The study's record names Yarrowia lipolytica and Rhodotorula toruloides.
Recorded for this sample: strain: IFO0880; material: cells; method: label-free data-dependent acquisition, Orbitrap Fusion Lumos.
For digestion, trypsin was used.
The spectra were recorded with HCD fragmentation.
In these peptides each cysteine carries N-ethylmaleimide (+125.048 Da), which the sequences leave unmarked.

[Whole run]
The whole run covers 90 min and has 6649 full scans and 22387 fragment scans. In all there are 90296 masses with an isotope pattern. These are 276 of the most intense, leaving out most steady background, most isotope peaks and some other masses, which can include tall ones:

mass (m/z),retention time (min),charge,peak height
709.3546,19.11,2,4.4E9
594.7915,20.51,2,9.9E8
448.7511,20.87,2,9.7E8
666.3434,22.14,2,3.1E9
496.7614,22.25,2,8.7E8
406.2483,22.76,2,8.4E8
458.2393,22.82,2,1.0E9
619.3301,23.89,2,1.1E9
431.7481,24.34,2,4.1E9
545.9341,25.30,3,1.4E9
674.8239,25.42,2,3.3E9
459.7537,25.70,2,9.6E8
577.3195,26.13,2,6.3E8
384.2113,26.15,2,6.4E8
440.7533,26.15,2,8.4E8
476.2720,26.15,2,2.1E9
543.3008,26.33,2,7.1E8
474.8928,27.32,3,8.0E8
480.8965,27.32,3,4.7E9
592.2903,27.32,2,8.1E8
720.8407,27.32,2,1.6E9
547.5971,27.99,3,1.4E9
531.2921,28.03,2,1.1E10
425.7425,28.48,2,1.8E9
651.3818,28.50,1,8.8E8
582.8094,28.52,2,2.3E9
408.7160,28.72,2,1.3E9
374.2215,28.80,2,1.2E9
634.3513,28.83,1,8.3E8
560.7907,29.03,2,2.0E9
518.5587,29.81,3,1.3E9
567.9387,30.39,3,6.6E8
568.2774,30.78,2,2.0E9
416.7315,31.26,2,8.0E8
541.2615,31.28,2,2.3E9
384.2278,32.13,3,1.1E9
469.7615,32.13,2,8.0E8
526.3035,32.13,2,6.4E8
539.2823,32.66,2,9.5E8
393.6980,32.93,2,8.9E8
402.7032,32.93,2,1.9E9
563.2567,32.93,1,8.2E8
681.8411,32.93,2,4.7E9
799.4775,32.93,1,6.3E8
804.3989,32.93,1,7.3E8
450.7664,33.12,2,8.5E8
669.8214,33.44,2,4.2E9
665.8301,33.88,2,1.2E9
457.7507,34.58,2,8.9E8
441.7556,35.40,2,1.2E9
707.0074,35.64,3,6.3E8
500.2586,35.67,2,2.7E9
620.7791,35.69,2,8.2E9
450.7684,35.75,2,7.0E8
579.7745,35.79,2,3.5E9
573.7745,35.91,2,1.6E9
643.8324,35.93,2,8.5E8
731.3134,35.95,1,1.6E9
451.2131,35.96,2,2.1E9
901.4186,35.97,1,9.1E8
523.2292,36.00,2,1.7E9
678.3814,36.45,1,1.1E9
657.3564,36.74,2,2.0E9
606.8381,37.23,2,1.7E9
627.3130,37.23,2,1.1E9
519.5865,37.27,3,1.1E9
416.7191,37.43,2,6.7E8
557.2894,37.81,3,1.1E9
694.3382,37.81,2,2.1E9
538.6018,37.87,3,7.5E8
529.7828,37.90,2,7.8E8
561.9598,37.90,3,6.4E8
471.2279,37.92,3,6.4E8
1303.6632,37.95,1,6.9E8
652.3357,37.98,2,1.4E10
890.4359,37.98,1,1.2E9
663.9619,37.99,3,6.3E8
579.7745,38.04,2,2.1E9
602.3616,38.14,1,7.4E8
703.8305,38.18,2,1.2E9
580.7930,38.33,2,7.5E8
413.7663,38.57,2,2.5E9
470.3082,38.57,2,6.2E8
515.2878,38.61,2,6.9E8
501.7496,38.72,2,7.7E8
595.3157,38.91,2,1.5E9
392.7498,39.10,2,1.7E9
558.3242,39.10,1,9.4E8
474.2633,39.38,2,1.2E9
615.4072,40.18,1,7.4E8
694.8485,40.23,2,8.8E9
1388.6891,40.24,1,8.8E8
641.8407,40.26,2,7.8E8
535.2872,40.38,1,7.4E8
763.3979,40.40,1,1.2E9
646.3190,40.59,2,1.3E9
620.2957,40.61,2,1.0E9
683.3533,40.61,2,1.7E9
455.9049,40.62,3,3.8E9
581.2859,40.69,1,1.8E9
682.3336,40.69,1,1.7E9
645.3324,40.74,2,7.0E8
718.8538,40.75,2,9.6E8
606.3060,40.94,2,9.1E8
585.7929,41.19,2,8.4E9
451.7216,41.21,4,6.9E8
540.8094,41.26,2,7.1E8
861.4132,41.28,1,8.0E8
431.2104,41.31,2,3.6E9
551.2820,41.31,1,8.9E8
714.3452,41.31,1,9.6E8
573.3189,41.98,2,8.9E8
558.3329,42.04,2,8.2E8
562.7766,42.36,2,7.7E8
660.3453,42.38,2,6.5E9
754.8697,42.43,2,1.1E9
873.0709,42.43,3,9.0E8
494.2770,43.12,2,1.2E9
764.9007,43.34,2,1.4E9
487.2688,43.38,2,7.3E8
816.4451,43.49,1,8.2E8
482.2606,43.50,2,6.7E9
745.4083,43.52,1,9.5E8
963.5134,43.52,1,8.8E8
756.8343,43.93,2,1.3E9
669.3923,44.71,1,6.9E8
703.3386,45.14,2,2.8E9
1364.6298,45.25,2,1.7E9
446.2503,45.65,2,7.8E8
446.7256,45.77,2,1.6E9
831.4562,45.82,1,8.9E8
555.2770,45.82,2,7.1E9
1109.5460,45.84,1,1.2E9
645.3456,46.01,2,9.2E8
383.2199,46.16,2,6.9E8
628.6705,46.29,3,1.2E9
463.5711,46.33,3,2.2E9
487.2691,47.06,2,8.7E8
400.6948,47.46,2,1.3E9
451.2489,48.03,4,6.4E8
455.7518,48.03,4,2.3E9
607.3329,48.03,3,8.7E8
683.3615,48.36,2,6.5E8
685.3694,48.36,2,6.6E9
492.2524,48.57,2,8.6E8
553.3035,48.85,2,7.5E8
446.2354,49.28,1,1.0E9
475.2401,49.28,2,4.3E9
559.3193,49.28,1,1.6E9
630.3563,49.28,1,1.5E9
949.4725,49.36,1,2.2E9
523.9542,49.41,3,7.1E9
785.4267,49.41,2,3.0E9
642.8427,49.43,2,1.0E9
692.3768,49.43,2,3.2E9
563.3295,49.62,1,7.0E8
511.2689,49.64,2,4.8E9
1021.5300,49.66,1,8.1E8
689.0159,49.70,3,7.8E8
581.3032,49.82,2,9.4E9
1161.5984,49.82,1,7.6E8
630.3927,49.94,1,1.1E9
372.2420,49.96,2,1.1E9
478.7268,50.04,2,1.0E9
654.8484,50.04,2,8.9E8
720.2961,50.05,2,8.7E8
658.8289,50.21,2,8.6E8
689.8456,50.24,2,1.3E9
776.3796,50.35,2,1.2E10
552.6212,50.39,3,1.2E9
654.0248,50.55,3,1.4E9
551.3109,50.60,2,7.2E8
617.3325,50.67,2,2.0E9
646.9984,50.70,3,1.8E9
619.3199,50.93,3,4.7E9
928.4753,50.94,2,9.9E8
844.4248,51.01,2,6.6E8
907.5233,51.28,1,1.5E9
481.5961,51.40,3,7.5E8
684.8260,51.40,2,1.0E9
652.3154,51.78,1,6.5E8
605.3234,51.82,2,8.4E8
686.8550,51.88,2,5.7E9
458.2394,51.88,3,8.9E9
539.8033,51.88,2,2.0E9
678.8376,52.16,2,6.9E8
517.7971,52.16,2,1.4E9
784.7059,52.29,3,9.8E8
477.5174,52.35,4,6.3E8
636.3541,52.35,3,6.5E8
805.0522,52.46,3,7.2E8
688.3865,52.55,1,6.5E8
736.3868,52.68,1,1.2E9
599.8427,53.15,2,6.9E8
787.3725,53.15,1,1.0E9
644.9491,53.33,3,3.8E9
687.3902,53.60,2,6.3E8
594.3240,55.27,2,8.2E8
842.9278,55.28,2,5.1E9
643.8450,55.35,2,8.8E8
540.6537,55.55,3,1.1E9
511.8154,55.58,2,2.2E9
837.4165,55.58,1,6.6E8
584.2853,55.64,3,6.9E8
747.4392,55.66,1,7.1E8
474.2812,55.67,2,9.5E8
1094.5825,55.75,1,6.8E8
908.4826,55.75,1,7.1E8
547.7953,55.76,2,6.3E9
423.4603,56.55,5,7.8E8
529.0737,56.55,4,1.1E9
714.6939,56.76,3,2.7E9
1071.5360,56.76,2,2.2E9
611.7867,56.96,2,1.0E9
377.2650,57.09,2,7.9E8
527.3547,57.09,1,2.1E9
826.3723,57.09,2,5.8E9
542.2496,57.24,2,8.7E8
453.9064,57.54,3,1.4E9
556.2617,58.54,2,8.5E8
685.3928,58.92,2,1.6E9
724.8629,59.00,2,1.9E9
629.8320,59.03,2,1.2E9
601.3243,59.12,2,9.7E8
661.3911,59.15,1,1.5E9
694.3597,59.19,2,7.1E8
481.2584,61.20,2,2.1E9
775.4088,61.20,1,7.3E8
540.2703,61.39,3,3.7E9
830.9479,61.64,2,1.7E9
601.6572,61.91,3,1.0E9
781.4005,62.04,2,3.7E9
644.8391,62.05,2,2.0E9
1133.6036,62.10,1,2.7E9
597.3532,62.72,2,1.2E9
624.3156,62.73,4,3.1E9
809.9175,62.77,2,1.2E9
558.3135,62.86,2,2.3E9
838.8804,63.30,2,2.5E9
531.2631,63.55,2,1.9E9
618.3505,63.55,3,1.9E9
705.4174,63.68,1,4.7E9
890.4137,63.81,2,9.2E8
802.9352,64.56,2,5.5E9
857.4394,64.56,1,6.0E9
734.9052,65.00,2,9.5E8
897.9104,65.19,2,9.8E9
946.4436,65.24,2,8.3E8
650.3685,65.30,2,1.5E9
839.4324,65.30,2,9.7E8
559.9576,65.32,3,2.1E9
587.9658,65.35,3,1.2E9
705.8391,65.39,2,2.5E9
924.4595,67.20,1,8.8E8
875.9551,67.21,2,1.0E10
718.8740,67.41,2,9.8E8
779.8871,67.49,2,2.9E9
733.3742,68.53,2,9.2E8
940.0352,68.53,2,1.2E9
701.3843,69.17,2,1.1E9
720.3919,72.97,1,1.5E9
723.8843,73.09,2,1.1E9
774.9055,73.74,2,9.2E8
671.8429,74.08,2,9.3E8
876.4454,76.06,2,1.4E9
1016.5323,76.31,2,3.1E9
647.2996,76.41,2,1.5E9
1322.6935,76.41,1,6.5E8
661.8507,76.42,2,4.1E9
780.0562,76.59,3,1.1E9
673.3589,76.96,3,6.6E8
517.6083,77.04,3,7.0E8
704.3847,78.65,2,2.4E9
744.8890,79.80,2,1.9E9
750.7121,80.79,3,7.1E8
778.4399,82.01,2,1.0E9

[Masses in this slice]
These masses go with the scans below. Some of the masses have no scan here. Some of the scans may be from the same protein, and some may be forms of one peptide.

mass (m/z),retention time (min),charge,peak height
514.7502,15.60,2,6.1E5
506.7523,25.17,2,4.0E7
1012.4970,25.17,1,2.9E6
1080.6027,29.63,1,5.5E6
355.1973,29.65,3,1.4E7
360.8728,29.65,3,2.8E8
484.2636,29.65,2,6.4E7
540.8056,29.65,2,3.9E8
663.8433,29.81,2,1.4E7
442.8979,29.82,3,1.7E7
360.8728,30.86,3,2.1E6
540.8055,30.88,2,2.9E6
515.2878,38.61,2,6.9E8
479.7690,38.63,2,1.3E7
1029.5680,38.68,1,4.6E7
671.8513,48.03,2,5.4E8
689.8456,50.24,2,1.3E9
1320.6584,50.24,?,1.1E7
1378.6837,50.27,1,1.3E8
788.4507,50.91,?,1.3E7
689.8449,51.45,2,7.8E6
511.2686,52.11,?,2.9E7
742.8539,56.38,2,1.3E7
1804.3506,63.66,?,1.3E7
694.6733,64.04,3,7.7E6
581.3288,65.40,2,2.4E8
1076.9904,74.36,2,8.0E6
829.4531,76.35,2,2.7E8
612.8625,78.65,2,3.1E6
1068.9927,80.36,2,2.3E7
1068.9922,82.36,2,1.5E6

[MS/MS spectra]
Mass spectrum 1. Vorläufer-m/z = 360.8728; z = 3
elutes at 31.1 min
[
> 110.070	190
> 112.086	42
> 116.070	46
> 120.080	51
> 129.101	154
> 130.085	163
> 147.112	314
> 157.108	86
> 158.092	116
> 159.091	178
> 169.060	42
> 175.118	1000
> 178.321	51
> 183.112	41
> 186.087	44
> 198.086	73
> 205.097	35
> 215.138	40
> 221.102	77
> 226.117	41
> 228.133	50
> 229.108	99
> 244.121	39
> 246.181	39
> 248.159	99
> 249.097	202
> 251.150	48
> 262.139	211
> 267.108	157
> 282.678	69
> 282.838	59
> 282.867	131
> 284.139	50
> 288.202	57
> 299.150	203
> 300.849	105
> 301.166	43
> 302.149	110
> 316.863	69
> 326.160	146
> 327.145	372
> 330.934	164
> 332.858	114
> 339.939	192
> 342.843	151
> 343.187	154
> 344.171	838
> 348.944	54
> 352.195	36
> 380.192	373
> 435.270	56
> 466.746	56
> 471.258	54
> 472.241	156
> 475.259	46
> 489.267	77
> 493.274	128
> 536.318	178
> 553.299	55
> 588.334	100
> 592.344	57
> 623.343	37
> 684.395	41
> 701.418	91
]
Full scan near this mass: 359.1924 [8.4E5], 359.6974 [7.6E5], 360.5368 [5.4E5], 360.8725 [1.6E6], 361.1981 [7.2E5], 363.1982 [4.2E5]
Sequences that fit:
- LEHIVQVDK (0.99)
Explained peaks: y1 at 147.11 | y2 at 262.14 | y4 at 489.27 | y5 at 588.33 | y6 at 701.42 | b3 at 380.19 | b4 at 493.27 | b5 at 592.34 | y1-18 at 129.10 | y1-17 at 130.09 | y4-18 at 471.26 | y4-17 at 472.24 | y6-17 at 684.40 | a2 at 215.14 | a3 at 352.20 | H immonium at 110.07

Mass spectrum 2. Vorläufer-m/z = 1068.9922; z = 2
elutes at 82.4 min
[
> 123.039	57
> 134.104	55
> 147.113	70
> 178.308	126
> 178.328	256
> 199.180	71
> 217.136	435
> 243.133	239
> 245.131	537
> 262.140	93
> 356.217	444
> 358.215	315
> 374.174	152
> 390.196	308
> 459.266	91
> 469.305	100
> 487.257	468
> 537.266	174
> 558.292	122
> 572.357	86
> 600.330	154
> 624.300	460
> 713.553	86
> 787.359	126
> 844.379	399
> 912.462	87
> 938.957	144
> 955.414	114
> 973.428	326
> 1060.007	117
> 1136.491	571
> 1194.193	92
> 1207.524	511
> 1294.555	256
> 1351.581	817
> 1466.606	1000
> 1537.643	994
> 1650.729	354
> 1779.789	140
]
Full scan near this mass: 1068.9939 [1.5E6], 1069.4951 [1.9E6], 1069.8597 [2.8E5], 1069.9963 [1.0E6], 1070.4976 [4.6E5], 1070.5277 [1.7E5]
Sequences that fit:
- MLLELADGSAYEGYSFGADK (0.99)
Explained peaks: y1 at 147.11 | y2 at 262.14 | y4 at 390.20 | y5 at 537.27 | y6 at 624.30 | y7 at 787.36 | y8 at 844.38 | y9 at 973.43 | y10 at 1136.49 | y11 at 1207.52 | y12 at 1294.56 | y13 at 1351.58 | y14 at 1466.61 | y15 at 1537.64 | y16 at 1650.73 | y17 at 1779.79 | b2 at 245.13 | b3 at 358.22 | b4 at 487.26 | y9-18 at 955.41 | a2 at 217.14 | a4 at 459.27 | internal LE at 243.13 | internal LLE at 356.22 | internal LLEL at 469.31

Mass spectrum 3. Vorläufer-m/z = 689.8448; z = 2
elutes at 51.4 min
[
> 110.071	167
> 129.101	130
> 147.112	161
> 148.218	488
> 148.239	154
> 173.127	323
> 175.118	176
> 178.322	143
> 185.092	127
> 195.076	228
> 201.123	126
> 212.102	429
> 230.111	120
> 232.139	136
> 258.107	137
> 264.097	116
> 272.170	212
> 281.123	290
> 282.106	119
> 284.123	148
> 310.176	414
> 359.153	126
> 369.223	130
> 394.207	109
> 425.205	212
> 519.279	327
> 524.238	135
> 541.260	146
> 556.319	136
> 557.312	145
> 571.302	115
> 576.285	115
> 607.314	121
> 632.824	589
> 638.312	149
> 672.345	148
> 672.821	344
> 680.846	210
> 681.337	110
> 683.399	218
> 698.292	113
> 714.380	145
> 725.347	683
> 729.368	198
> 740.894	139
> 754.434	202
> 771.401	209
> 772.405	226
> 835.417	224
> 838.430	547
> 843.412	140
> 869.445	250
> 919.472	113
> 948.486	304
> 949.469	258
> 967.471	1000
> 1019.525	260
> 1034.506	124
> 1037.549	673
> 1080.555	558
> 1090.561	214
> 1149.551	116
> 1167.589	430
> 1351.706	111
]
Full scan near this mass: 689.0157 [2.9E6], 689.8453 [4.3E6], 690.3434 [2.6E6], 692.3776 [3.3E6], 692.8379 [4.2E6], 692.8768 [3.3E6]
Sequences that fit:
- NPSLEISNVDYK (0.99)
Explained peaks: y1 at 147.11 | y2 at 310.18 | y3 at 425.21 | y5 at 638.31 | y6 at 725.35 | y7 at 838.43 | y8 at 967.47 | y9 at 1080.56 | y10 at 1167.59 | y11(2+) at 632.82 | b2 at 212.10 | b5 at 541.26 | y1-18 at 129.10 | y8-18 at 949.47 | b2-17 at 195.08 | b3-18 at 281.12 | b3-17 at 282.11 | b4-18 at 394.21 | b5-17 at 524.24 | p-18(2+) at 680.85 | p-17(2+) at 681.34 | internal SL-28 at 173.13 | internal PS at 185.09 | internal SL at 201.12

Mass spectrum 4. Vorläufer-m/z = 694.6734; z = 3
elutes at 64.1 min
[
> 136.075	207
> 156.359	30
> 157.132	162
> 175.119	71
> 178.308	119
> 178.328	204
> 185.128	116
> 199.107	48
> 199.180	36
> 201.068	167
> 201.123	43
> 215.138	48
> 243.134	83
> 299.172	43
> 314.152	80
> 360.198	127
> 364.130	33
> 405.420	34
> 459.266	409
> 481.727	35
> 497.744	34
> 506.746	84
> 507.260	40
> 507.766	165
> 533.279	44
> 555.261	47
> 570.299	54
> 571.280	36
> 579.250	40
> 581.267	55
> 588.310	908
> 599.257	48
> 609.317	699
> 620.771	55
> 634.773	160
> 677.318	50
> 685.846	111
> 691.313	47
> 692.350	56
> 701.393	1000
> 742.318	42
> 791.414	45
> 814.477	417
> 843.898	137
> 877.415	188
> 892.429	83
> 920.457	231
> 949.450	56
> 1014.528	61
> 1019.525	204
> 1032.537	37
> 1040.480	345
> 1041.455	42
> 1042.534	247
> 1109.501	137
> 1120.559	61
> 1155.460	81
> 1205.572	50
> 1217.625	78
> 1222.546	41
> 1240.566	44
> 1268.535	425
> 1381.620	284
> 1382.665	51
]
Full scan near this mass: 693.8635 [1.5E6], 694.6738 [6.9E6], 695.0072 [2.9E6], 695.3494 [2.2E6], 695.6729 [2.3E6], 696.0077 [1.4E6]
Sequences that fit:
- ALNPHSQEYCIIEVNAR (0.99)
Explained peaks: y1 at 175.12 | y3 at 360.20 | y4 at 459.27 | y5 at 588.31 | y6 at 701.39 | y7 at 814.48 | y8 at 1042.53 | y13(2+) at 843.90 | y14(2+) at 892.43 | y15(2+) at 949.45 | b2 at 185.13 | b3 at 299.17 | b5 at 533.28 | b8 at 877.42 | b9 at 1040.48 | b10 at 1268.54 | b10(2+) at 634.77 | b11 at 1381.62 | b11(2+) at 691.31 | y5-18 at 570.30 | y5-17 at 571.28 | a2 at 157.13 | internal IE-28 at 215.14 | internal IE at 243.13 | internal PHSQE at 579.25 | internal PHSQEY at 742.32 | Y immonium at 136.08

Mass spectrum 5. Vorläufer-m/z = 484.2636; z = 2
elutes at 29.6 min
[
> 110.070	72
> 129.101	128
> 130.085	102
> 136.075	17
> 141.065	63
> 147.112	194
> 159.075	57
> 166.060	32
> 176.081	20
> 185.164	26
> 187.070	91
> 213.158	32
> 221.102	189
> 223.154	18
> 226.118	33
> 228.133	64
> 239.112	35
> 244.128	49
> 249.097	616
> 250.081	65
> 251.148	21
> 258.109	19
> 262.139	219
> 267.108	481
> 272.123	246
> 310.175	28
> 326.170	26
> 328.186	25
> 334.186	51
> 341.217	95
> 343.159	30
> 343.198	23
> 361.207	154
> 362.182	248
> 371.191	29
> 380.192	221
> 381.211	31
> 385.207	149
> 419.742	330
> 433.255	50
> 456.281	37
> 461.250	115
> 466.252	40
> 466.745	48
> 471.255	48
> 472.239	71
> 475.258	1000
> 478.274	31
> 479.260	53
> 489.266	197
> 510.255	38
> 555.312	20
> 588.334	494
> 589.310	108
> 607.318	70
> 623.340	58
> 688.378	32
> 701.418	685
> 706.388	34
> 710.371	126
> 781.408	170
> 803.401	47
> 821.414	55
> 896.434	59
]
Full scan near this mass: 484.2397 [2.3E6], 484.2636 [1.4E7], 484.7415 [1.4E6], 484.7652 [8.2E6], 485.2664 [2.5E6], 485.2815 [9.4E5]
Against scan 1, the neutral mass is about 113.08 Da lighter. Recurring here: that scan's y1, y2, y4, y5 and y6. Moved by the same mass: that scan's b3 to 267.11 (b2 here), b4 to 380.19 (b3 here), b5 to 479.26 (b4 here).
Sequences that fit:
- EHIVQVDK (0.99)
Explained peaks: y1 at 147.11 | y2 at 262.14 | y3 at 361.21 | y4 at 489.27 | y5 at 588.33 | y6 at 701.42 | y7(2+) at 419.74 | b2 at 267.11 | b3 at 380.19 | b4 at 479.26 | b5 at 607.32 | b6 at 706.39 | b7 at 821.41 | y1-18 at 129.10 | y1-17 at 130.09 | y2-18 at 244.13 | y3-18 at 343.20 | y4-18 at 471.26 | y4-17 at 472.24 | b2-18 at 249.10 | b3-18 at 362.18 | b4-18 at 461.25 | b5-18 at 589.31 | b6-18 at 688.38 | b7-18 at 803.40 | a2 at 239.11 | p-18(2+) at 475.26 | internal IV-28 at 185.16 | internal IV at 213.16 | internal HI-28 at 223.15 | internal VQ at 228.13 | internal HI at 251.15 | internal IVQ at 341.22 | internal QVD at 343.16 | internal HIVQ at 478.27 | H immonium at 110.07

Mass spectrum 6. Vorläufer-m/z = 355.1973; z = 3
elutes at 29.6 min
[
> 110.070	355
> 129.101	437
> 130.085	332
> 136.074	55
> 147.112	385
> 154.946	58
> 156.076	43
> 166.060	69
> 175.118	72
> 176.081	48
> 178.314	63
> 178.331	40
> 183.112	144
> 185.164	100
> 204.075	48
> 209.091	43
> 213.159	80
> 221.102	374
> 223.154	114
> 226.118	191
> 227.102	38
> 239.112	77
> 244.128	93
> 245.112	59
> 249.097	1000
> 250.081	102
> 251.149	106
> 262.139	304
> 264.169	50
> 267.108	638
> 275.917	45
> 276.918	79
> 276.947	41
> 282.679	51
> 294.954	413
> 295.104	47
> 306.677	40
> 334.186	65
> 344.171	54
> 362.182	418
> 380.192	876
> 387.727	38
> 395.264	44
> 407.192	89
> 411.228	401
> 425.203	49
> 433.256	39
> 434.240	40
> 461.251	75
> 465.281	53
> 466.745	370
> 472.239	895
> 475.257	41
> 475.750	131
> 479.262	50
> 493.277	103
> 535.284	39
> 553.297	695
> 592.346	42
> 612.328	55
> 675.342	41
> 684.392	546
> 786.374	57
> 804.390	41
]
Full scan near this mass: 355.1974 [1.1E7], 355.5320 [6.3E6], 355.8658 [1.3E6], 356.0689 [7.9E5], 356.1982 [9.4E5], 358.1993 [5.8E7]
Relative to scan 1, the neutral mass is about 17.03 Da lighter. Shared peaks include scan 1's b3, b4, b5, y1 and y2. Moved by the same mass: scan 1's y4 to 472.24, y6 to 684.39.
Sequences that fit:
- LEHIVQ(-nh3)VDK (0.75)
- anything else (0.25)
Explained peaks: y1 at 147.11 | y2 at 262.14 | y4 at 472.24 | y6 at 684.39 | y7(2+) at 411.23 | y8(2+) at 475.75 | b3 at 380.19 | b4 at 493.28 | b5 at 592.35 | y1-18 at 129.10 | y1-17 at 130.09 | y2-18 at 244.13 | y2-17 at 245.11 | y5-18 at 553.30 | y6-17(2+) at 334.19 | y8-18(2+) at 466.75 | b3-18 at 362.18 | a4 at 465.28 | internal IV-28 at 185.16 | internal IV at 213.16 | internal HI-28 at 223.15 | internal EH-28 at 239.11 | internal EH-18 at 249.10 | internal HI at 251.15 | internal EH at 267.11 | internal VQ(-nh3)VD at 425.20 | internal HIVQ(-nh3) at 461.25 | internal EHIV at 479.26 | H immonium at 110.07

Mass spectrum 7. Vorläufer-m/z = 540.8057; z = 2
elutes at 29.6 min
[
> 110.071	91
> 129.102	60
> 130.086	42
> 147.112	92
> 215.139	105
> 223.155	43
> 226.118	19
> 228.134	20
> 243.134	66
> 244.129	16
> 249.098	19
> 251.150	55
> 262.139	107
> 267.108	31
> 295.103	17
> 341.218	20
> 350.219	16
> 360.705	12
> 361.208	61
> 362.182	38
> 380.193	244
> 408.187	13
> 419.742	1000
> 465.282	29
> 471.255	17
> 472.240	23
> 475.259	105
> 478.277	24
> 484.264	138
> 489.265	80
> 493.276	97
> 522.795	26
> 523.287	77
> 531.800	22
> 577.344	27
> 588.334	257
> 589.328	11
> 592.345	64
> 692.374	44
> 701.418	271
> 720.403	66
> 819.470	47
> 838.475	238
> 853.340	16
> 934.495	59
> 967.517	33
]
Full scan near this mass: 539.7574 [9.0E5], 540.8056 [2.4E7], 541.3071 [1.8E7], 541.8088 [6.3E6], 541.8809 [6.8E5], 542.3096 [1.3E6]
The same neutral mass as scan 1, in a different charge state, but 2 min earlier. The peaks in common include scan 1's b3, b4, b5, y1, y2, y4, y5 and y6.
Sequences that fit:
- LEHIVQVDK (0.99)
Explained peaks: y1 at 147.11 | y2 at 262.14 | y3 at 361.21 | y4 at 489.27 | y5 at 588.33 | y6 at 701.42 | y7 at 838.48 | y7(2+) at 419.74 | y8 at 967.52 | y8(2+) at 484.26 | b2 at 243.13 | b3 at 380.19 | b4 at 493.28 | b5 at 592.35 | b6 at 720.40 | b6(2+) at 360.71 | b7 at 819.47 | b8 at 934.50 | y1-18 at 129.10 | y1-17 at 130.09 | y2-18 at 244.13 | y4-18 at 471.26 | y4-17 at 472.24 | b3-18 at 362.18 | a2 at 215.14 | a4 at 465.28 | p-18(2+) at 531.80 | internal HI-28 at 223.16 | internal VQ at 228.13 | internal EH-18 at 249.10 | internal HI at 251.15 | internal EH at 267.11 | internal IVQ at 341.22 | internal HIV at 350.22 | internal HIVQ at 478.28 | H immonium at 110.07

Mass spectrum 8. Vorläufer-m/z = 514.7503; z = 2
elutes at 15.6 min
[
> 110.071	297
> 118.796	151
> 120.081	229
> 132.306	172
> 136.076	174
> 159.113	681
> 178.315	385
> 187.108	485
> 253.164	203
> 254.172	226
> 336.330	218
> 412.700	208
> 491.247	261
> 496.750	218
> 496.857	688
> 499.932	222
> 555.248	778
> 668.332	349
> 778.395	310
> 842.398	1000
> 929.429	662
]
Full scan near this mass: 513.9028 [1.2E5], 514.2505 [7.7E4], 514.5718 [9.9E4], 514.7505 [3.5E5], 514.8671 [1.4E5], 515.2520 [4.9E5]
Sequences that fit:
- VSSSLSSSM(ox)K (0.90)
Explained peaks: y5 at 555.25 | y6 at 668.33 | y8 at 842.40 | y9 at 929.43 | b2 at 187.11 | y5-64 at 491.25 | y8-64 at 778.40 | y8-18(2+) at 412.70 | a2 at 159.11

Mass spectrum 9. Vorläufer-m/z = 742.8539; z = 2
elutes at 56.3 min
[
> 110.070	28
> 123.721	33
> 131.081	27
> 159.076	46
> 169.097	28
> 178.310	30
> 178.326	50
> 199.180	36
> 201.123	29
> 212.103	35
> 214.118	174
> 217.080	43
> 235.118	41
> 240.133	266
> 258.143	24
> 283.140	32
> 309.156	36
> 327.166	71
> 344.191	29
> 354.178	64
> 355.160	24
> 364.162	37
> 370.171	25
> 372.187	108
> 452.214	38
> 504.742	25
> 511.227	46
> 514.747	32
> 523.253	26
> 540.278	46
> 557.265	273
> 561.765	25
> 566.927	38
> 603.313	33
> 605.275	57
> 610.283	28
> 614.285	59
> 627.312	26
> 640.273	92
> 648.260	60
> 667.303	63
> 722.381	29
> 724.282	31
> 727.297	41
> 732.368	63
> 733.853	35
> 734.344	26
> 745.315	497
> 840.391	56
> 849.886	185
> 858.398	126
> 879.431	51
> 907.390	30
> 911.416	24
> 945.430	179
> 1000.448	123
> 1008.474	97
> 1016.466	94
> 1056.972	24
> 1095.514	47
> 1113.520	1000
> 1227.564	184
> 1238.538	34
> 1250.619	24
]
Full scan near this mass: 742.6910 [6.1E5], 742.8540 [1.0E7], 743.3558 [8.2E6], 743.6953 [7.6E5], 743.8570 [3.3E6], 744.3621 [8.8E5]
Sequences that fit:
- GTVNPASLPHEFES (0.99)
Explained peaks: y5 at 648.26 | y6 at 745.32 | y7 at 858.40 | y8 at 945.43 | y9 at 1016.47 | y10 at 1113.52 | y10(2+) at 557.27 | y11 at 1227.56 | y11(2+) at 614.29 | b2 at 159.08 | b3 at 258.14 | b4 at 372.19 | b6 at 540.28 | b7 at 627.31 | b12 at 1250.62 | y2-18 at 217.08 | y6-18 at 727.30 | y7-18 at 840.39 | y10-18 at 1095.51 | y11-18(2+) at 605.28 | b3-18 at 240.13 | b4-18 at 354.18 | b4-17 at 355.16 | b5-17 at 452.21 | b6-17 at 523.25 | b7-17 at 610.28 | b8-18 at 722.38 | a2 at 131.08 | a4 at 344.19 | p-18(2+) at 733.85 | p-17(2+) at 734.34 | internal PA at 169.10 | internal TV at 201.12 | internal NP at 212.10 | internal VN at 214.12 | internal PH at 235.12 | internal NPA at 283.14 | internal PHE at 364.16 | internal NPAS at 370.17 | internal PHEF at 511.23 | internal PHEFE at 640.27 | H immonium at 110.07

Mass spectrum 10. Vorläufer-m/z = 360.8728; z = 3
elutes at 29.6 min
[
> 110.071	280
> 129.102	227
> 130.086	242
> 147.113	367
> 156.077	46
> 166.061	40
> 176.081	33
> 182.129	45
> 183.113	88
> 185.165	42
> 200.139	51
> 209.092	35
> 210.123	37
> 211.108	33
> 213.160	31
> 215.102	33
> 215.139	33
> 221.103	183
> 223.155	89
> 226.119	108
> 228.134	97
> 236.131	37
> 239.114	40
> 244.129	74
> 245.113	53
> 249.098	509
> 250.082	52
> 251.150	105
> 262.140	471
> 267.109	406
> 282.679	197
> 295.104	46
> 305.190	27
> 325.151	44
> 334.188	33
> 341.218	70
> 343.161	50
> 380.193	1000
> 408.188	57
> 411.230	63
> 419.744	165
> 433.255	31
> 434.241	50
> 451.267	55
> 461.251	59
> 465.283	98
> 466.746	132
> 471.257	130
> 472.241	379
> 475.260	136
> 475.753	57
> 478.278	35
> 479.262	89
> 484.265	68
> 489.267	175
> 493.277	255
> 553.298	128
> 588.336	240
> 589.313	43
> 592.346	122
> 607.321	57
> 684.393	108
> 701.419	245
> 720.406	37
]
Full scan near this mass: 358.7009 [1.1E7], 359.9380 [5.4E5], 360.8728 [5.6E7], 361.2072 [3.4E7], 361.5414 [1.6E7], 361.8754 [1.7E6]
Same precursor as scan 1. Shared peaks include scan 1's b3, b4, b5, y1, y2, y4, y5 and y6.
Sequences that fit:
- LEHIVQVDK (0.99)
Explained peaks: y1 at 147.11 | y2 at 262.14 | y4 at 489.27 | y5 at 588.34 | y6 at 701.42 | y7(2+) at 419.74 | y8(2+) at 484.27 | b3 at 380.19 | b4 at 493.28 | b5 at 592.35 | b6 at 720.41 | y1-18 at 129.10 | y1-17 at 130.09 | y2-18 at 244.13 | y2-17 at 245.11 | y4-18 at 471.26 | y4-17 at 472.24 | y4-18(2+) at 236.13 | y6-17 at 684.39 | y7-17(2+) at 411.23 | y8-17(2+) at 475.75 | a2 at 215.14 | a4 at 465.28 | internal IV-28 at 185.17 | internal VQ-28 at 200.14 | internal IV at 213.16 | internal VD at 215.10 | internal HI-28 at 223.16 | internal VQ at 228.13 | internal EH-28 at 239.11 | internal EH-18 at 249.10 | internal HI at 251.15 | internal EH at 267.11 | internal IVQ at 341.22 | internal QVD at 343.16 | internal HIVQ at 478.28 | internal EHIV at 479.26 | H immonium at 110.07

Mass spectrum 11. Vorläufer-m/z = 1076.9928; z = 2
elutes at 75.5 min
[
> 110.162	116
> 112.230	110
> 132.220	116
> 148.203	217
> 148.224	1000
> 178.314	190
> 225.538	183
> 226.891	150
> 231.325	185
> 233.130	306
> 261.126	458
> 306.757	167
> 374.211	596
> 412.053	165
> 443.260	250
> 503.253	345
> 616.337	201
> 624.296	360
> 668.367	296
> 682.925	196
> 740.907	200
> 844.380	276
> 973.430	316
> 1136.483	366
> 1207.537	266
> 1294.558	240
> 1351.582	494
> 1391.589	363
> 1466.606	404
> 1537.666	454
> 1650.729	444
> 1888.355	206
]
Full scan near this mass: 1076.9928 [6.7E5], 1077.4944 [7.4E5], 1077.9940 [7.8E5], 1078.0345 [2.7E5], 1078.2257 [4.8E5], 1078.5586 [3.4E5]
Against scan 2, this peptide measures about 16.00 Da heavier. The peaks in common include that scan's y9, y10, y11, y12, y13, y14, y15 and y16. Shifted by that mass: that scan's b2 to 261.13, b3 to 374.21, b4 to 503.25.
Sequences that fit:
- M(ox)LLELADGSAYEGYSFGADK (0.99)
Explained peaks: y6 at 624.30 | y8 at 844.38 | y9 at 973.43 | y10 at 1136.48 | y11 at 1207.54 | y12 at 1294.56 | y13 at 1351.58 | y14 at 1466.61 | y15 at 1537.67 | y16 at 1650.73 | b2 at 261.13 | b3 at 374.21 | b4 at 503.25 | b5 at 616.34 | a2 at 233.13

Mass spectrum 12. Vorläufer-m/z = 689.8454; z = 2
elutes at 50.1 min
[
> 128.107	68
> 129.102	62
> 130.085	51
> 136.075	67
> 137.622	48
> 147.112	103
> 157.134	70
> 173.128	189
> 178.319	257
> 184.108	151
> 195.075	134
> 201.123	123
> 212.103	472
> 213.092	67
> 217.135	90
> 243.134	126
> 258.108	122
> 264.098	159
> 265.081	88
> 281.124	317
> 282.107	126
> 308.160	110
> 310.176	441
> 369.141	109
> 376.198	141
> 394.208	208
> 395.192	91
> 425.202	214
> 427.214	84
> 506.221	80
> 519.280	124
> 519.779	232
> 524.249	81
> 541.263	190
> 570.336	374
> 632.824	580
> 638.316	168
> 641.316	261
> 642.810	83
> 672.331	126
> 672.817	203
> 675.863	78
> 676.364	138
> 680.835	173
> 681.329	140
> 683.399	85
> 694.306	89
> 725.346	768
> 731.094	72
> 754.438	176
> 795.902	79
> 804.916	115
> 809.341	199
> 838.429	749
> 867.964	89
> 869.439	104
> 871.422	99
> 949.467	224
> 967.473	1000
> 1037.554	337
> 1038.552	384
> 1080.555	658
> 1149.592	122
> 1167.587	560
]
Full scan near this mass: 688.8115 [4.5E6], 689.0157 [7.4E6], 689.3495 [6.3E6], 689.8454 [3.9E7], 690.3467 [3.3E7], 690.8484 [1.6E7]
The same precursor as scan 3. Shared peaks include scan 3's y3, y5, y6, y7, y8, y9, y10 and y11(2+).
Sequences that fit:
- NPSLEISNVDYK (0.99)
Explained peaks: y1 at 147.11 | y2 at 310.18 | y3 at 425.20 | y5 at 638.32 | y6 at 725.35 | y7 at 838.43 | y8 at 967.47 | y9 at 1080.56 | y10 at 1167.59 | y11(2+) at 632.82 | b2 at 212.10 | b5 at 541.26 | y1-18 at 129.10 | y1-17 at 130.09 | y8-18 at 949.47 | b2-17 at 195.08 | b3-18 at 281.12 | b3-17 at 282.11 | b4-18 at 394.21 | b4-17 at 395.19 | a2 at 184.11 | p-18(2+) at 680.84 | p-17(2+) at 681.33 | internal SL-28 at 173.13 | internal SL at 201.12 | internal LE at 243.13 | Y immonium at 136.08

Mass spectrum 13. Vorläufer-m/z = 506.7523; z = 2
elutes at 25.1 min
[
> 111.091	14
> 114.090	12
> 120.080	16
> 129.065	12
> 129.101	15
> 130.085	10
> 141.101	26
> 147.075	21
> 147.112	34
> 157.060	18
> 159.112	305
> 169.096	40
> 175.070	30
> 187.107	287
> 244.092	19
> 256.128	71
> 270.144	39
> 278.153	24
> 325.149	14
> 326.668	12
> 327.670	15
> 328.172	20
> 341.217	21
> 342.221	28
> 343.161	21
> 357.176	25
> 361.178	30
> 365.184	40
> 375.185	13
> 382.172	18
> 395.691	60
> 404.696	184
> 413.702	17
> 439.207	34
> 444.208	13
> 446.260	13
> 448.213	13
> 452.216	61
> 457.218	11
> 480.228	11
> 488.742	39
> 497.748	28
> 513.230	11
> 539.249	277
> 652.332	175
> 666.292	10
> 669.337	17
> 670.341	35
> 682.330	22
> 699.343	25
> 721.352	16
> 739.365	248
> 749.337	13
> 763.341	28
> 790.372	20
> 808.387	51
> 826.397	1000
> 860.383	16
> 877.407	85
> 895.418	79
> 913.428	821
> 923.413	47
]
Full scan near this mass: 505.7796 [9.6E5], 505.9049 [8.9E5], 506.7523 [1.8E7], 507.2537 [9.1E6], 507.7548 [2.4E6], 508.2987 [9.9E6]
Relative to scan 8, this peptide measures about 16.00 Da lighter. The peaks in common include that scan's b2. Shifted by that mass: that scan's y5 to 539.25, y6 to 652.33, y8 to 826.40, y9 to 913.43.
Sequences that fit:
- VSSSLSSSMK (0.99)
Explained peaks: y1 at 147.11 | y2 at 278.15 | y3 at 365.18 | y4 at 452.22 | y5 at 539.25 | y6 at 652.33 | y6(2+) at 326.67 | y7 at 739.37 | y8 at 826.40 | y8(2+) at 413.70 | y9 at 913.43 | y9(2+) at 457.22 | b2 at 187.11 | y1-18 at 129.10 | y1-17 at 130.09 | y7-18 at 721.35 | y8-18 at 808.39 | y8-18(2+) at 404.70 | y9-18 at 895.42 | y9-18(2+) at 448.21 | b2-18 at 169.10 | b3-18 at 256.13 | b4-18 at 343.16 | a2 at 159.11 | p-18(2+) at 497.75 | internal SS-28 at 147.08 | internal SS-18 at 157.06 | internal SS at 175.07 | internal SSSL at 375.19

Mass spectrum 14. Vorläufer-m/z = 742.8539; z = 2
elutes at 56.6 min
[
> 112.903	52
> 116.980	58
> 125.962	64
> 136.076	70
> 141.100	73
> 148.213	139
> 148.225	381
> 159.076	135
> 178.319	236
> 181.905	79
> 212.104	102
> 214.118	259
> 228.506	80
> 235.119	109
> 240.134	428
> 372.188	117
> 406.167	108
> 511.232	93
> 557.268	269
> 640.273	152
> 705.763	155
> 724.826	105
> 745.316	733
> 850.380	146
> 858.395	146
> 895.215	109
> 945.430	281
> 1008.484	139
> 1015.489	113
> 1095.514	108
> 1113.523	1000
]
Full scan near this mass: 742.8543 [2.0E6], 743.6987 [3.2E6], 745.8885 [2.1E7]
Same precursor as scan 9 and at about the same time. Shared peaks include scan 9's b2, b4, y6, y7, y8, y10 and y10(2+).
Sequences that fit:
- GTVNPASLPHEFES (0.90)
Explained peaks: y6 at 745.32 | y7 at 858.40 | y8 at 945.43 | y10 at 1113.52 | y10(2+) at 557.27 | b2 at 159.08 | b4 at 372.19 | y10-18 at 1095.51 | b3-18 at 240.13 | internal NP at 212.10 | internal VN at 214.12 | internal PH at 235.12 | internal PHEF at 511.23 | internal PHEFE at 640.27

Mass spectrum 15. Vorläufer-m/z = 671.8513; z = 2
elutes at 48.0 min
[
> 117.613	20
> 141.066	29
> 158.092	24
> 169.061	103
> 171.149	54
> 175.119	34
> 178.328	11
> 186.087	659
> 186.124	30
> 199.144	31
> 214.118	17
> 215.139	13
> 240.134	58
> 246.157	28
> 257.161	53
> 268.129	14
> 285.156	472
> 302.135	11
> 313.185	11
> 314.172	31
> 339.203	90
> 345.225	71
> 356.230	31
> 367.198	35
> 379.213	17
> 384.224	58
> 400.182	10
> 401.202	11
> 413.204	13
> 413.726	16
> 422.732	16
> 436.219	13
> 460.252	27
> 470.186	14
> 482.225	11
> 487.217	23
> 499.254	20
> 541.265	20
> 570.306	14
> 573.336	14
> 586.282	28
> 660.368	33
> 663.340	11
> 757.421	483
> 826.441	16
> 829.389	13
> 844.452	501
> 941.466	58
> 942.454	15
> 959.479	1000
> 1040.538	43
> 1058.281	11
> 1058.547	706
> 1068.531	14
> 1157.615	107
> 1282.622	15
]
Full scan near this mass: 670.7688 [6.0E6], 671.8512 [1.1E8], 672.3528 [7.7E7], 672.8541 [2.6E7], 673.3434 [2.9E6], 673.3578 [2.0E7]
Sequences that fit:
- ANVVDSPSLDVAR (0.99)
Explained peaks: y1 at 175.12 | y2 at 246.16 | y3 at 345.23 | y4 at 460.25 | y5 at 573.34 | y6 at 660.37 | y7 at 757.42 | y7(2+) at 379.21 | y8 at 844.45 | y8(2+) at 422.73 | y9 at 959.48 | y10 at 1058.55 | y11 at 1157.62 | b2 at 186.09 | b3 at 285.16 | b4 at 384.22 | b5 at 499.25 | b6 at 586.28 | y8-18 at 826.44 | y8-18(2+) at 413.73 | y9-18 at 941.47 | y9-17 at 942.45 | y10-18 at 1040.54 | y11-18(2+) at 570.31 | b2-17 at 169.06 | b3-17 at 268.13 | b4-17 at 367.20 | b5-17 at 482.23 | a2 at 158.09 | a3 at 257.16 | a4 at 356.23 | p-17(2+) at 663.34 | internal VV-28 at 171.15 | internal NV-28 at 186.12 | internal VV at 199.14 | internal NV at 214.12 | internal VDS at 302.14 | internal NVV at 313.19 | internal VVD at 314.17 | internal VVDS at 401.20 | internal PSLD at 413.20

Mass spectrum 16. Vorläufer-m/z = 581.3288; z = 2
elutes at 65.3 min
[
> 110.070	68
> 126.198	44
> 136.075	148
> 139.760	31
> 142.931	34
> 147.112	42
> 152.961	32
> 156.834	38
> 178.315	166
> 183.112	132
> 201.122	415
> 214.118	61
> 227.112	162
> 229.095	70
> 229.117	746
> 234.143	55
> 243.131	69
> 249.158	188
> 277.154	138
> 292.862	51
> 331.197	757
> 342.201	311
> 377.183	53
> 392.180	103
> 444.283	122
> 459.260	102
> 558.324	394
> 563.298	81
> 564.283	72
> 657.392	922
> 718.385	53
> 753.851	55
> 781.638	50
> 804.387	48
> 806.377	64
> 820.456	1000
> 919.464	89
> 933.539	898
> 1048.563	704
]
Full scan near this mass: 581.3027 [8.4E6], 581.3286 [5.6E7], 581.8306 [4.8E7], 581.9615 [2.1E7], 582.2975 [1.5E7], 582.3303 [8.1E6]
Sequences that fit:
- IDLYVNLPSK (0.99)
Explained peaks: y1 at 147.11 | y2 at 234.14 | y3 at 331.20 | y4 at 444.28 | y5 at 558.32 | y6 at 657.39 | y7 at 820.46 | y8 at 933.54 | y9 at 1048.56 | b2 at 229.12 | b3 at 342.20 | b6 at 718.39 | a2 at 201.12 | internal VN at 214.12 | internal LY-28 at 249.16 | internal LY at 277.15 | internal YVN at 377.18 | internal DLY at 392.18 | Y immonium at 136.08

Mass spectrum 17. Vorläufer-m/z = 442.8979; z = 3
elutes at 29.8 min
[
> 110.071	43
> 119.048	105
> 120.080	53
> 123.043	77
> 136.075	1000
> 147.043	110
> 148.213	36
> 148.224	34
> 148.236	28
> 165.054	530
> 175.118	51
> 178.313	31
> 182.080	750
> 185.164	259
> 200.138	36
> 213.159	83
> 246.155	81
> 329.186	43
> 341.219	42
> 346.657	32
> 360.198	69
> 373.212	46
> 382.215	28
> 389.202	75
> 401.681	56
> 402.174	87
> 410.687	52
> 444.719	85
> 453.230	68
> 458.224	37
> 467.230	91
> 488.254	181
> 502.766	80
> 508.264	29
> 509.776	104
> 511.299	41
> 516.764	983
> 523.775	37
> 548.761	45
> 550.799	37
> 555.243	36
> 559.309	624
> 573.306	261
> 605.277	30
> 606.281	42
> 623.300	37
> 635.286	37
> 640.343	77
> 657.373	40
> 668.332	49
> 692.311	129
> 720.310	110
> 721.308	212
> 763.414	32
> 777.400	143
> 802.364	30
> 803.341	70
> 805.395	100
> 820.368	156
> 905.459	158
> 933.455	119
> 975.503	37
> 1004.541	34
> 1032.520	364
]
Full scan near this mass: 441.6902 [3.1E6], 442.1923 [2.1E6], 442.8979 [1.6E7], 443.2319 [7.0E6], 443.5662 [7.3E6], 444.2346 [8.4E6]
Sequences that fit:
- VIQHERPDGIY (0.99)
Explained peaks: y1 at 182.08 | b2 at 213.16 | b3 at 341.22 | b6 at 763.41 | b6(2+) at 382.22 | b8 at 975.50 | b8(2+) at 488.25 | b9 at 1032.52 | b9(2+) at 516.76 | b10(2+) at 573.31 | y9-18(2+) at 548.76 | b6-18(2+) at 373.21 | a2 at 185.16 | H immonium at 110.07 | Y immonium at 136.08

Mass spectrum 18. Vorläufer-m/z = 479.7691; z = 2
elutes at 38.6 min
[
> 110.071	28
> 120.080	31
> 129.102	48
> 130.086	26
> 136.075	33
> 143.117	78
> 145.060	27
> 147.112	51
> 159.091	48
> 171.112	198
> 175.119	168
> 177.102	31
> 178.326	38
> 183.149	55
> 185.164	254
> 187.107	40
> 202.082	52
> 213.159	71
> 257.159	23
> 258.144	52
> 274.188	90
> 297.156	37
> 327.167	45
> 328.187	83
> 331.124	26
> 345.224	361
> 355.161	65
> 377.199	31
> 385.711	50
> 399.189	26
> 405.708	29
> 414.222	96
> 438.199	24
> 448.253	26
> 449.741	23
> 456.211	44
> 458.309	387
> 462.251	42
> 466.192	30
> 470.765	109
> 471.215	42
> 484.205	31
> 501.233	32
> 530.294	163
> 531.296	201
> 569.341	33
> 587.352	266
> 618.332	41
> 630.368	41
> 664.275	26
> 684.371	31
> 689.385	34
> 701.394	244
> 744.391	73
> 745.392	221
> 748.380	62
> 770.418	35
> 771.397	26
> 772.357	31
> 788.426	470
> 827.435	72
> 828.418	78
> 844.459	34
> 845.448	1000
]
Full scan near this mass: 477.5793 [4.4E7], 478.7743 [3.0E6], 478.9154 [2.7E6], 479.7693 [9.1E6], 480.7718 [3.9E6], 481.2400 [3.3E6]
Sequences that fit:
- LGSNELAVR (0.99)
Explained peaks: y1 at 175.12 | y2 at 274.19 | y3 at 345.22 | y4 at 458.31 | y5 at 587.35 | y6 at 701.39 | y7 at 788.43 | y8 at 845.45 | b2 at 171.11 | b3 at 258.14 | b5 at 501.23 | y2-17 at 257.16 | y5-18 at 569.34 | y6-17 at 684.37 | y7-18 at 770.42 | y7-17 at 771.40 | y7-18(2+) at 385.71 | y8-18 at 827.44 | y8-17 at 828.42 | y8-18(2+) at 414.22 | b4-17 at 355.16 | b5-17 at 484.21 | a2 at 143.12 | p-18(2+) at 470.77 | internal GS at 145.06 | internal SN at 202.08 | internal SNE at 331.12

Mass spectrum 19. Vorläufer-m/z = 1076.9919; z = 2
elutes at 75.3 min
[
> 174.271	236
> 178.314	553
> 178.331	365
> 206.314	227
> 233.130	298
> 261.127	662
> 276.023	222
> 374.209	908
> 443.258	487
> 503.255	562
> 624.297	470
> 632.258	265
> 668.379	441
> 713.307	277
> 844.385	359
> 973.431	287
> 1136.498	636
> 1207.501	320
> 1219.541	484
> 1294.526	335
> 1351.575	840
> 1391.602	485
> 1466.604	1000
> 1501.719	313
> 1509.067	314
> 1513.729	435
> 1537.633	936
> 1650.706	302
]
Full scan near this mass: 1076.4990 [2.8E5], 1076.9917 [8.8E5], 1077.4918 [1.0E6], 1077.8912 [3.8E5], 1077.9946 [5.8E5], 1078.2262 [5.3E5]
Same precursor as scan 11 and at about the same time. Recurring here: that scan's y6, y8, y9, y10, y13, y14, y15 and y16.
Sequences that fit:
- M(ox)LLELADGSAYEGYSFGADK (0.99)
Explained peaks: y6 at 624.30 | y8 at 844.39 | y9 at 973.43 | y10 at 1136.50 | y13 at 1351.58 | y14 at 1466.60 | y15 at 1537.63 | y16 at 1650.71 | b2 at 261.13 | b3 at 374.21 | b4 at 503.26 | a2 at 233.13

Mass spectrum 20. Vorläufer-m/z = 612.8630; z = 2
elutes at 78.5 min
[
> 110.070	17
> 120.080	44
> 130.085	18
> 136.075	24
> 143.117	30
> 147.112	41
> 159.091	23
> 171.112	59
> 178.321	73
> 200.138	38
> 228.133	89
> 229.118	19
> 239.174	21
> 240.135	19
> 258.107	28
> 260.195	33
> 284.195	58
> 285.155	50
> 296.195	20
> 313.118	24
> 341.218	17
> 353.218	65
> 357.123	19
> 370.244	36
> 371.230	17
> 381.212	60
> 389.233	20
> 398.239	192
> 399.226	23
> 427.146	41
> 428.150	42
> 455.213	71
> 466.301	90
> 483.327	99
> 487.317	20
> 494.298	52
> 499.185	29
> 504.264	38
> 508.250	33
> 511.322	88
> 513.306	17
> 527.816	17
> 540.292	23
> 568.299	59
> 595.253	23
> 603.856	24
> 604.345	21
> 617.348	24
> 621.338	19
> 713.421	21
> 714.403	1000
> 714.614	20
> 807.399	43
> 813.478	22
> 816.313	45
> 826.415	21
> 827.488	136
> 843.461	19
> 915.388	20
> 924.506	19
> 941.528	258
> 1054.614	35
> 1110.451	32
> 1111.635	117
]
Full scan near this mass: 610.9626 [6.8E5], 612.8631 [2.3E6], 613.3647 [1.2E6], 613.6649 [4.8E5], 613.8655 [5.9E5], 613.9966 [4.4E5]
Sequences that fit:
- LGLNIPLN(deam)EIK (0.99)
Explained peaks: y1 at 147.11 | y2 at 260.20 | y3 at 389.23 | y4 at 504.26 | y5 at 617.35 | y6 at 714.40 | y7 at 827.49 | y8 at 941.53 | y9 at 1054.61 | y9(2+) at 527.82 | y10 at 1111.64 | b2 at 171.11 | b3 at 284.20 | b4 at 398.24 | b5 at 511.32 | y1-17 at 130.09 | y3-18 at 371.23 | y8-17 at 924.51 | b4-17 at 381.21 | b5-17 at 494.30 | a2 at 143.12 | a4 at 370.24 | a5 at 483.33 | p-18(2+) at 603.86 | p-17(2+) at 604.35 | internal LN-28 at 200.14 | internal LN at 228.13 | internal LN(deam) at 229.12 | internal GLN at 285.16 | internal LNI at 341.22 | internal PLN(deam)E at 455.21 | internal PLN(deam)EI at 568.30

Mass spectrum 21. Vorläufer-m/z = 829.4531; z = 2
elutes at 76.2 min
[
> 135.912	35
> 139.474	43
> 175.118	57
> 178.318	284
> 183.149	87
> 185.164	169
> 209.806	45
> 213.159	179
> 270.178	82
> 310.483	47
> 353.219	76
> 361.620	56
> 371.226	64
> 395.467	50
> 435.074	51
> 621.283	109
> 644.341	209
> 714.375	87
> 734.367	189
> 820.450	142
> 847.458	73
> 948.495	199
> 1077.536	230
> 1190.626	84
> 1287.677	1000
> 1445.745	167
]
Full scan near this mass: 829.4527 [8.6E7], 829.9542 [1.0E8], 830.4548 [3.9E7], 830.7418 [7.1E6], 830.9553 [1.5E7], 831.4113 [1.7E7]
Sequences that fit:
- VLGTPIETIITTEDR (0.99)
Explained peaks: y1 at 175.12 | y5 at 621.28 | y6 at 734.37 | y7 at 847.46 | y8 at 948.50 | y9 at 1077.54 | y10 at 1190.63 | y11 at 1287.68 | y11(2+) at 644.34 | y13 at 1445.75 | b2 at 213.16 | b3 at 270.18 | b4 at 371.23 | y13-18(2+) at 714.38 | b4-18 at 353.22 | a2 at 185.16 | p-18(2+) at 820.45

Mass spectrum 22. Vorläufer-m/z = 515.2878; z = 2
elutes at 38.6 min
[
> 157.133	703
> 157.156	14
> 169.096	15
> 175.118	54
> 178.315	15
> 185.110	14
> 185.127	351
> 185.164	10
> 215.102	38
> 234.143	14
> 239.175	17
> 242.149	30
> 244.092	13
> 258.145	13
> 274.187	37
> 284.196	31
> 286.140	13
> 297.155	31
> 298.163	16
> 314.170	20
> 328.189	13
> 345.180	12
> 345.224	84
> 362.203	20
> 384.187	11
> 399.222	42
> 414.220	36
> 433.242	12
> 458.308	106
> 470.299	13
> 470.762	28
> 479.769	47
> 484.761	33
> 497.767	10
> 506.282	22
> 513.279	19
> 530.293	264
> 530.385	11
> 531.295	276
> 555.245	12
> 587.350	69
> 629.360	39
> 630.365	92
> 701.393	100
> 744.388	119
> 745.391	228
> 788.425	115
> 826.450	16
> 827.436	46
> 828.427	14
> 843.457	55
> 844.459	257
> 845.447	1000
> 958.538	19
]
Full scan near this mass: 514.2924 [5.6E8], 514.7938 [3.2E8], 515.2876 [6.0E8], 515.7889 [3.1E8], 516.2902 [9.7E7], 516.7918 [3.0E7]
Compared with scan 18, this peptide measures about 71.04 Da heavier. The two peak together, so the shorter may have broken off the longer in the ion source. The peaks in common include that scan's y1, y2, y3, y4, y5, y6, y7 and y8. Moved by the same mass: that scan's b2 to 242.15 (b3 here).
Sequences that fit:
- ALGSNELAVR (0.99)
Explained peaks: y1 at 175.12 | y2 at 274.19 | y3 at 345.22 | y4 at 458.31 | y5 at 587.35 | y6 at 701.39 | y7 at 788.43 | y8 at 845.45 | y9 at 958.54 | y9(2+) at 479.77 | b2 at 185.13 | b3 at 242.15 | y8-18 at 827.44 | y8-17 at 828.43 | y8-18(2+) at 414.22 | y9-18(2+) at 470.76 | b6-17 at 555.25 | a2 at 157.13 | p-18(2+) at 506.28 | internal NE at 244.09 | internal LGS at 258.15 | internal ELA at 314.17
Probable second peptide in the scan: ALVDVPAQSK, charge 2, m/z 514.29; its peaks: y2 at 234.14 | b3 at 284.20 | y3 at 362.20 | b4 at 399.22 | y4 at 433.24 | y5 at 530.29 | y6 at 629.36 | y7 at 744.39 | y8 at 843.46

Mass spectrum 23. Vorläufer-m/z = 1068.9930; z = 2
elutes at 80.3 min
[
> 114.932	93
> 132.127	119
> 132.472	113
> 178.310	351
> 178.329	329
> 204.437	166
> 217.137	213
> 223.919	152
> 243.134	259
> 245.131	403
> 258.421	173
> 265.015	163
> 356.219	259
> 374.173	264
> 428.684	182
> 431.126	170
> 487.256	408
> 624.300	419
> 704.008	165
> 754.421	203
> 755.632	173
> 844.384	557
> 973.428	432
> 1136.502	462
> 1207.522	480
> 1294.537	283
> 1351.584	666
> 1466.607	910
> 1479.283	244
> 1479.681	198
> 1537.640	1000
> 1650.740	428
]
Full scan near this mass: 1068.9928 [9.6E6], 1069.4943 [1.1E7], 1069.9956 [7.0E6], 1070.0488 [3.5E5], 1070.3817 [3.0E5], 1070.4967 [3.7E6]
The same precursor as scan 2, but 2 min earlier. The peaks in common include scan 2's y9, y10, y11, y12, y13, y14, y15 and y16.
Sequences that fit:
- MLLELADGSAYEGYSFGADK (0.98)
Explained peaks: y6 at 624.30 | y8 at 844.38 | y9 at 973.43 | y10 at 1136.50 | y11 at 1207.52 | y12 at 1294.54 | y13 at 1351.58 | y14 at 1466.61 | y15 at 1537.64 | y16 at 1650.74 | b2 at 245.13 | b4 at 487.26 | a2 at 217.14 | internal LE at 243.13 | internal LLE at 356.22

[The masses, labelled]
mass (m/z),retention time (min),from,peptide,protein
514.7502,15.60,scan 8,VSSSLSSSM(ox)K,Ammonium-dependent carbamoyl phosphate synthetase (A0A2T0A411)
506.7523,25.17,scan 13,VSSSLSSSMK,Ammonium-dependent carbamoyl phosphate synthetase (A0A2T0A411)
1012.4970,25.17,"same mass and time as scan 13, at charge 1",VSSSLSSSMK,Ammonium-dependent carbamoyl phosphate synthetase (A0A2T0A411)
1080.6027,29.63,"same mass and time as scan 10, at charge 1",LEHIVQVDK,Ammonium-dependent carbamoyl phosphate synthetase (A0A2T0A411)
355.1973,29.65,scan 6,LEHIVQ(-nh3)VDK (uncertain),"Ammonium-dependent carbamoyl phosphate synthetase (A0A2T0A411), if the peptide is right"
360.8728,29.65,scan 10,LEHIVQVDK,Ammonium-dependent carbamoyl phosphate synthetase (A0A2T0A411)
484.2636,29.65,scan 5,EHIVQVDK,Ammonium-dependent carbamoyl phosphate synthetase (A0A2T0A411)
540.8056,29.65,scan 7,LEHIVQVDK,Ammonium-dependent carbamoyl phosphate synthetase (A0A2T0A411)
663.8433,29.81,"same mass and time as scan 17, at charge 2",VIQHERPDGIY,Ammonium-dependent carbamoyl phosphate synthetase (A0A2T0A411)
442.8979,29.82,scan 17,VIQHERPDGIY,Ammonium-dependent carbamoyl phosphate synthetase (A0A2T0A411)
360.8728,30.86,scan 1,LEHIVQVDK,Ammonium-dependent carbamoyl phosphate synthetase (A0A2T0A411)
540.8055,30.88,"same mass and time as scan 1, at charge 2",LEHIVQVDK,Ammonium-dependent carbamoyl phosphate synthetase (A0A2T0A411)
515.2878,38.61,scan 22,ALGSNELAVR,Ammonium-dependent carbamoyl phosphate synthetase (A0A2T0A411)
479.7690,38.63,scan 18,LGSNELAVR,Ammonium-dependent carbamoyl phosphate synthetase (A0A2T0A411)
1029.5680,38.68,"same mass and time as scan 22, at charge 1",ALGSNELAVR,Ammonium-dependent carbamoyl phosphate synthetase (A0A2T0A411)
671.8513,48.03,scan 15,ANVVDSPSLDVAR,Ammonium-dependent carbamoyl phosphate synthetase (A0A2T0A411)
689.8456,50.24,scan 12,NPSLEISNVDYK,Ammonium-dependent carbamoyl phosphate synthetase (A0A2T0A411)
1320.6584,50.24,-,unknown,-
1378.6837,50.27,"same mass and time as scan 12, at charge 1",NPSLEISNVDYK,Ammonium-dependent carbamoyl phosphate synthetase (A0A2T0A411)
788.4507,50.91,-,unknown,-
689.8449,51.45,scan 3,NPSLEISNVDYK,Ammonium-dependent carbamoyl phosphate synthetase (A0A2T0A411)
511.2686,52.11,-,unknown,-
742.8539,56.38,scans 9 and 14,GTVNPASLPHEFES,Ammonium-dependent carbamoyl phosphate synthetase (A0A2T0A411)
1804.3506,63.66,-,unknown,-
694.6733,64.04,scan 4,ALNPHSQEYCIIEVNAR,Ammonium-dependent carbamoyl phosphate synthetase (A0A2T0A411)
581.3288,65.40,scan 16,IDLYVNLPSK,Ammonium-dependent carbamoyl phosphate synthetase (A0A2T0A411)
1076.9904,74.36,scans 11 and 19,M(ox)LLELADGSAYEGYSFGADK,Ammonium-dependent carbamoyl phosphate synthetase (A0A2T0A411)
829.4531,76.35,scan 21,VLGTPIETIITTEDR,Ammonium-dependent carbamoyl phosphate synthetase (A0A2T0A411)
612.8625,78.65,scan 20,LGLNIPLN(deam)EIK,Ammonium-dependent carbamoyl phosphate synthetase (A0A2T0A411)
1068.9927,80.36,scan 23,MLLELADGSAYEGYSFGADK,Ammonium-dependent carbamoyl phosphate synthetase (A0A2T0A411)
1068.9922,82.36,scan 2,MLLELADGSAYEGYSFGADK,Ammonium-dependent carbamoyl phosphate synthetase (A0A2T0A411)

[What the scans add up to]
- Scans 1, 2, 3, 4, 5, 7, 8, 9, 10, 11, 12, 13, 14, 15, 16, 17, 18, 19, 20, 21, 22 and 23: 14 peptides of Ammonium-dependent carbamoyl phosphate synthetase (AAT19DRAFT_16681, A0A2T0A411). These scans cover residues 1-20, 68-81, 508-518, 544-558, 713-729, 752-762, 795-804, 886-894, 925-934, 1436-1445, 1489-1500 and 1553-1565 of its 2253 residues. Scan 6 may belong here too.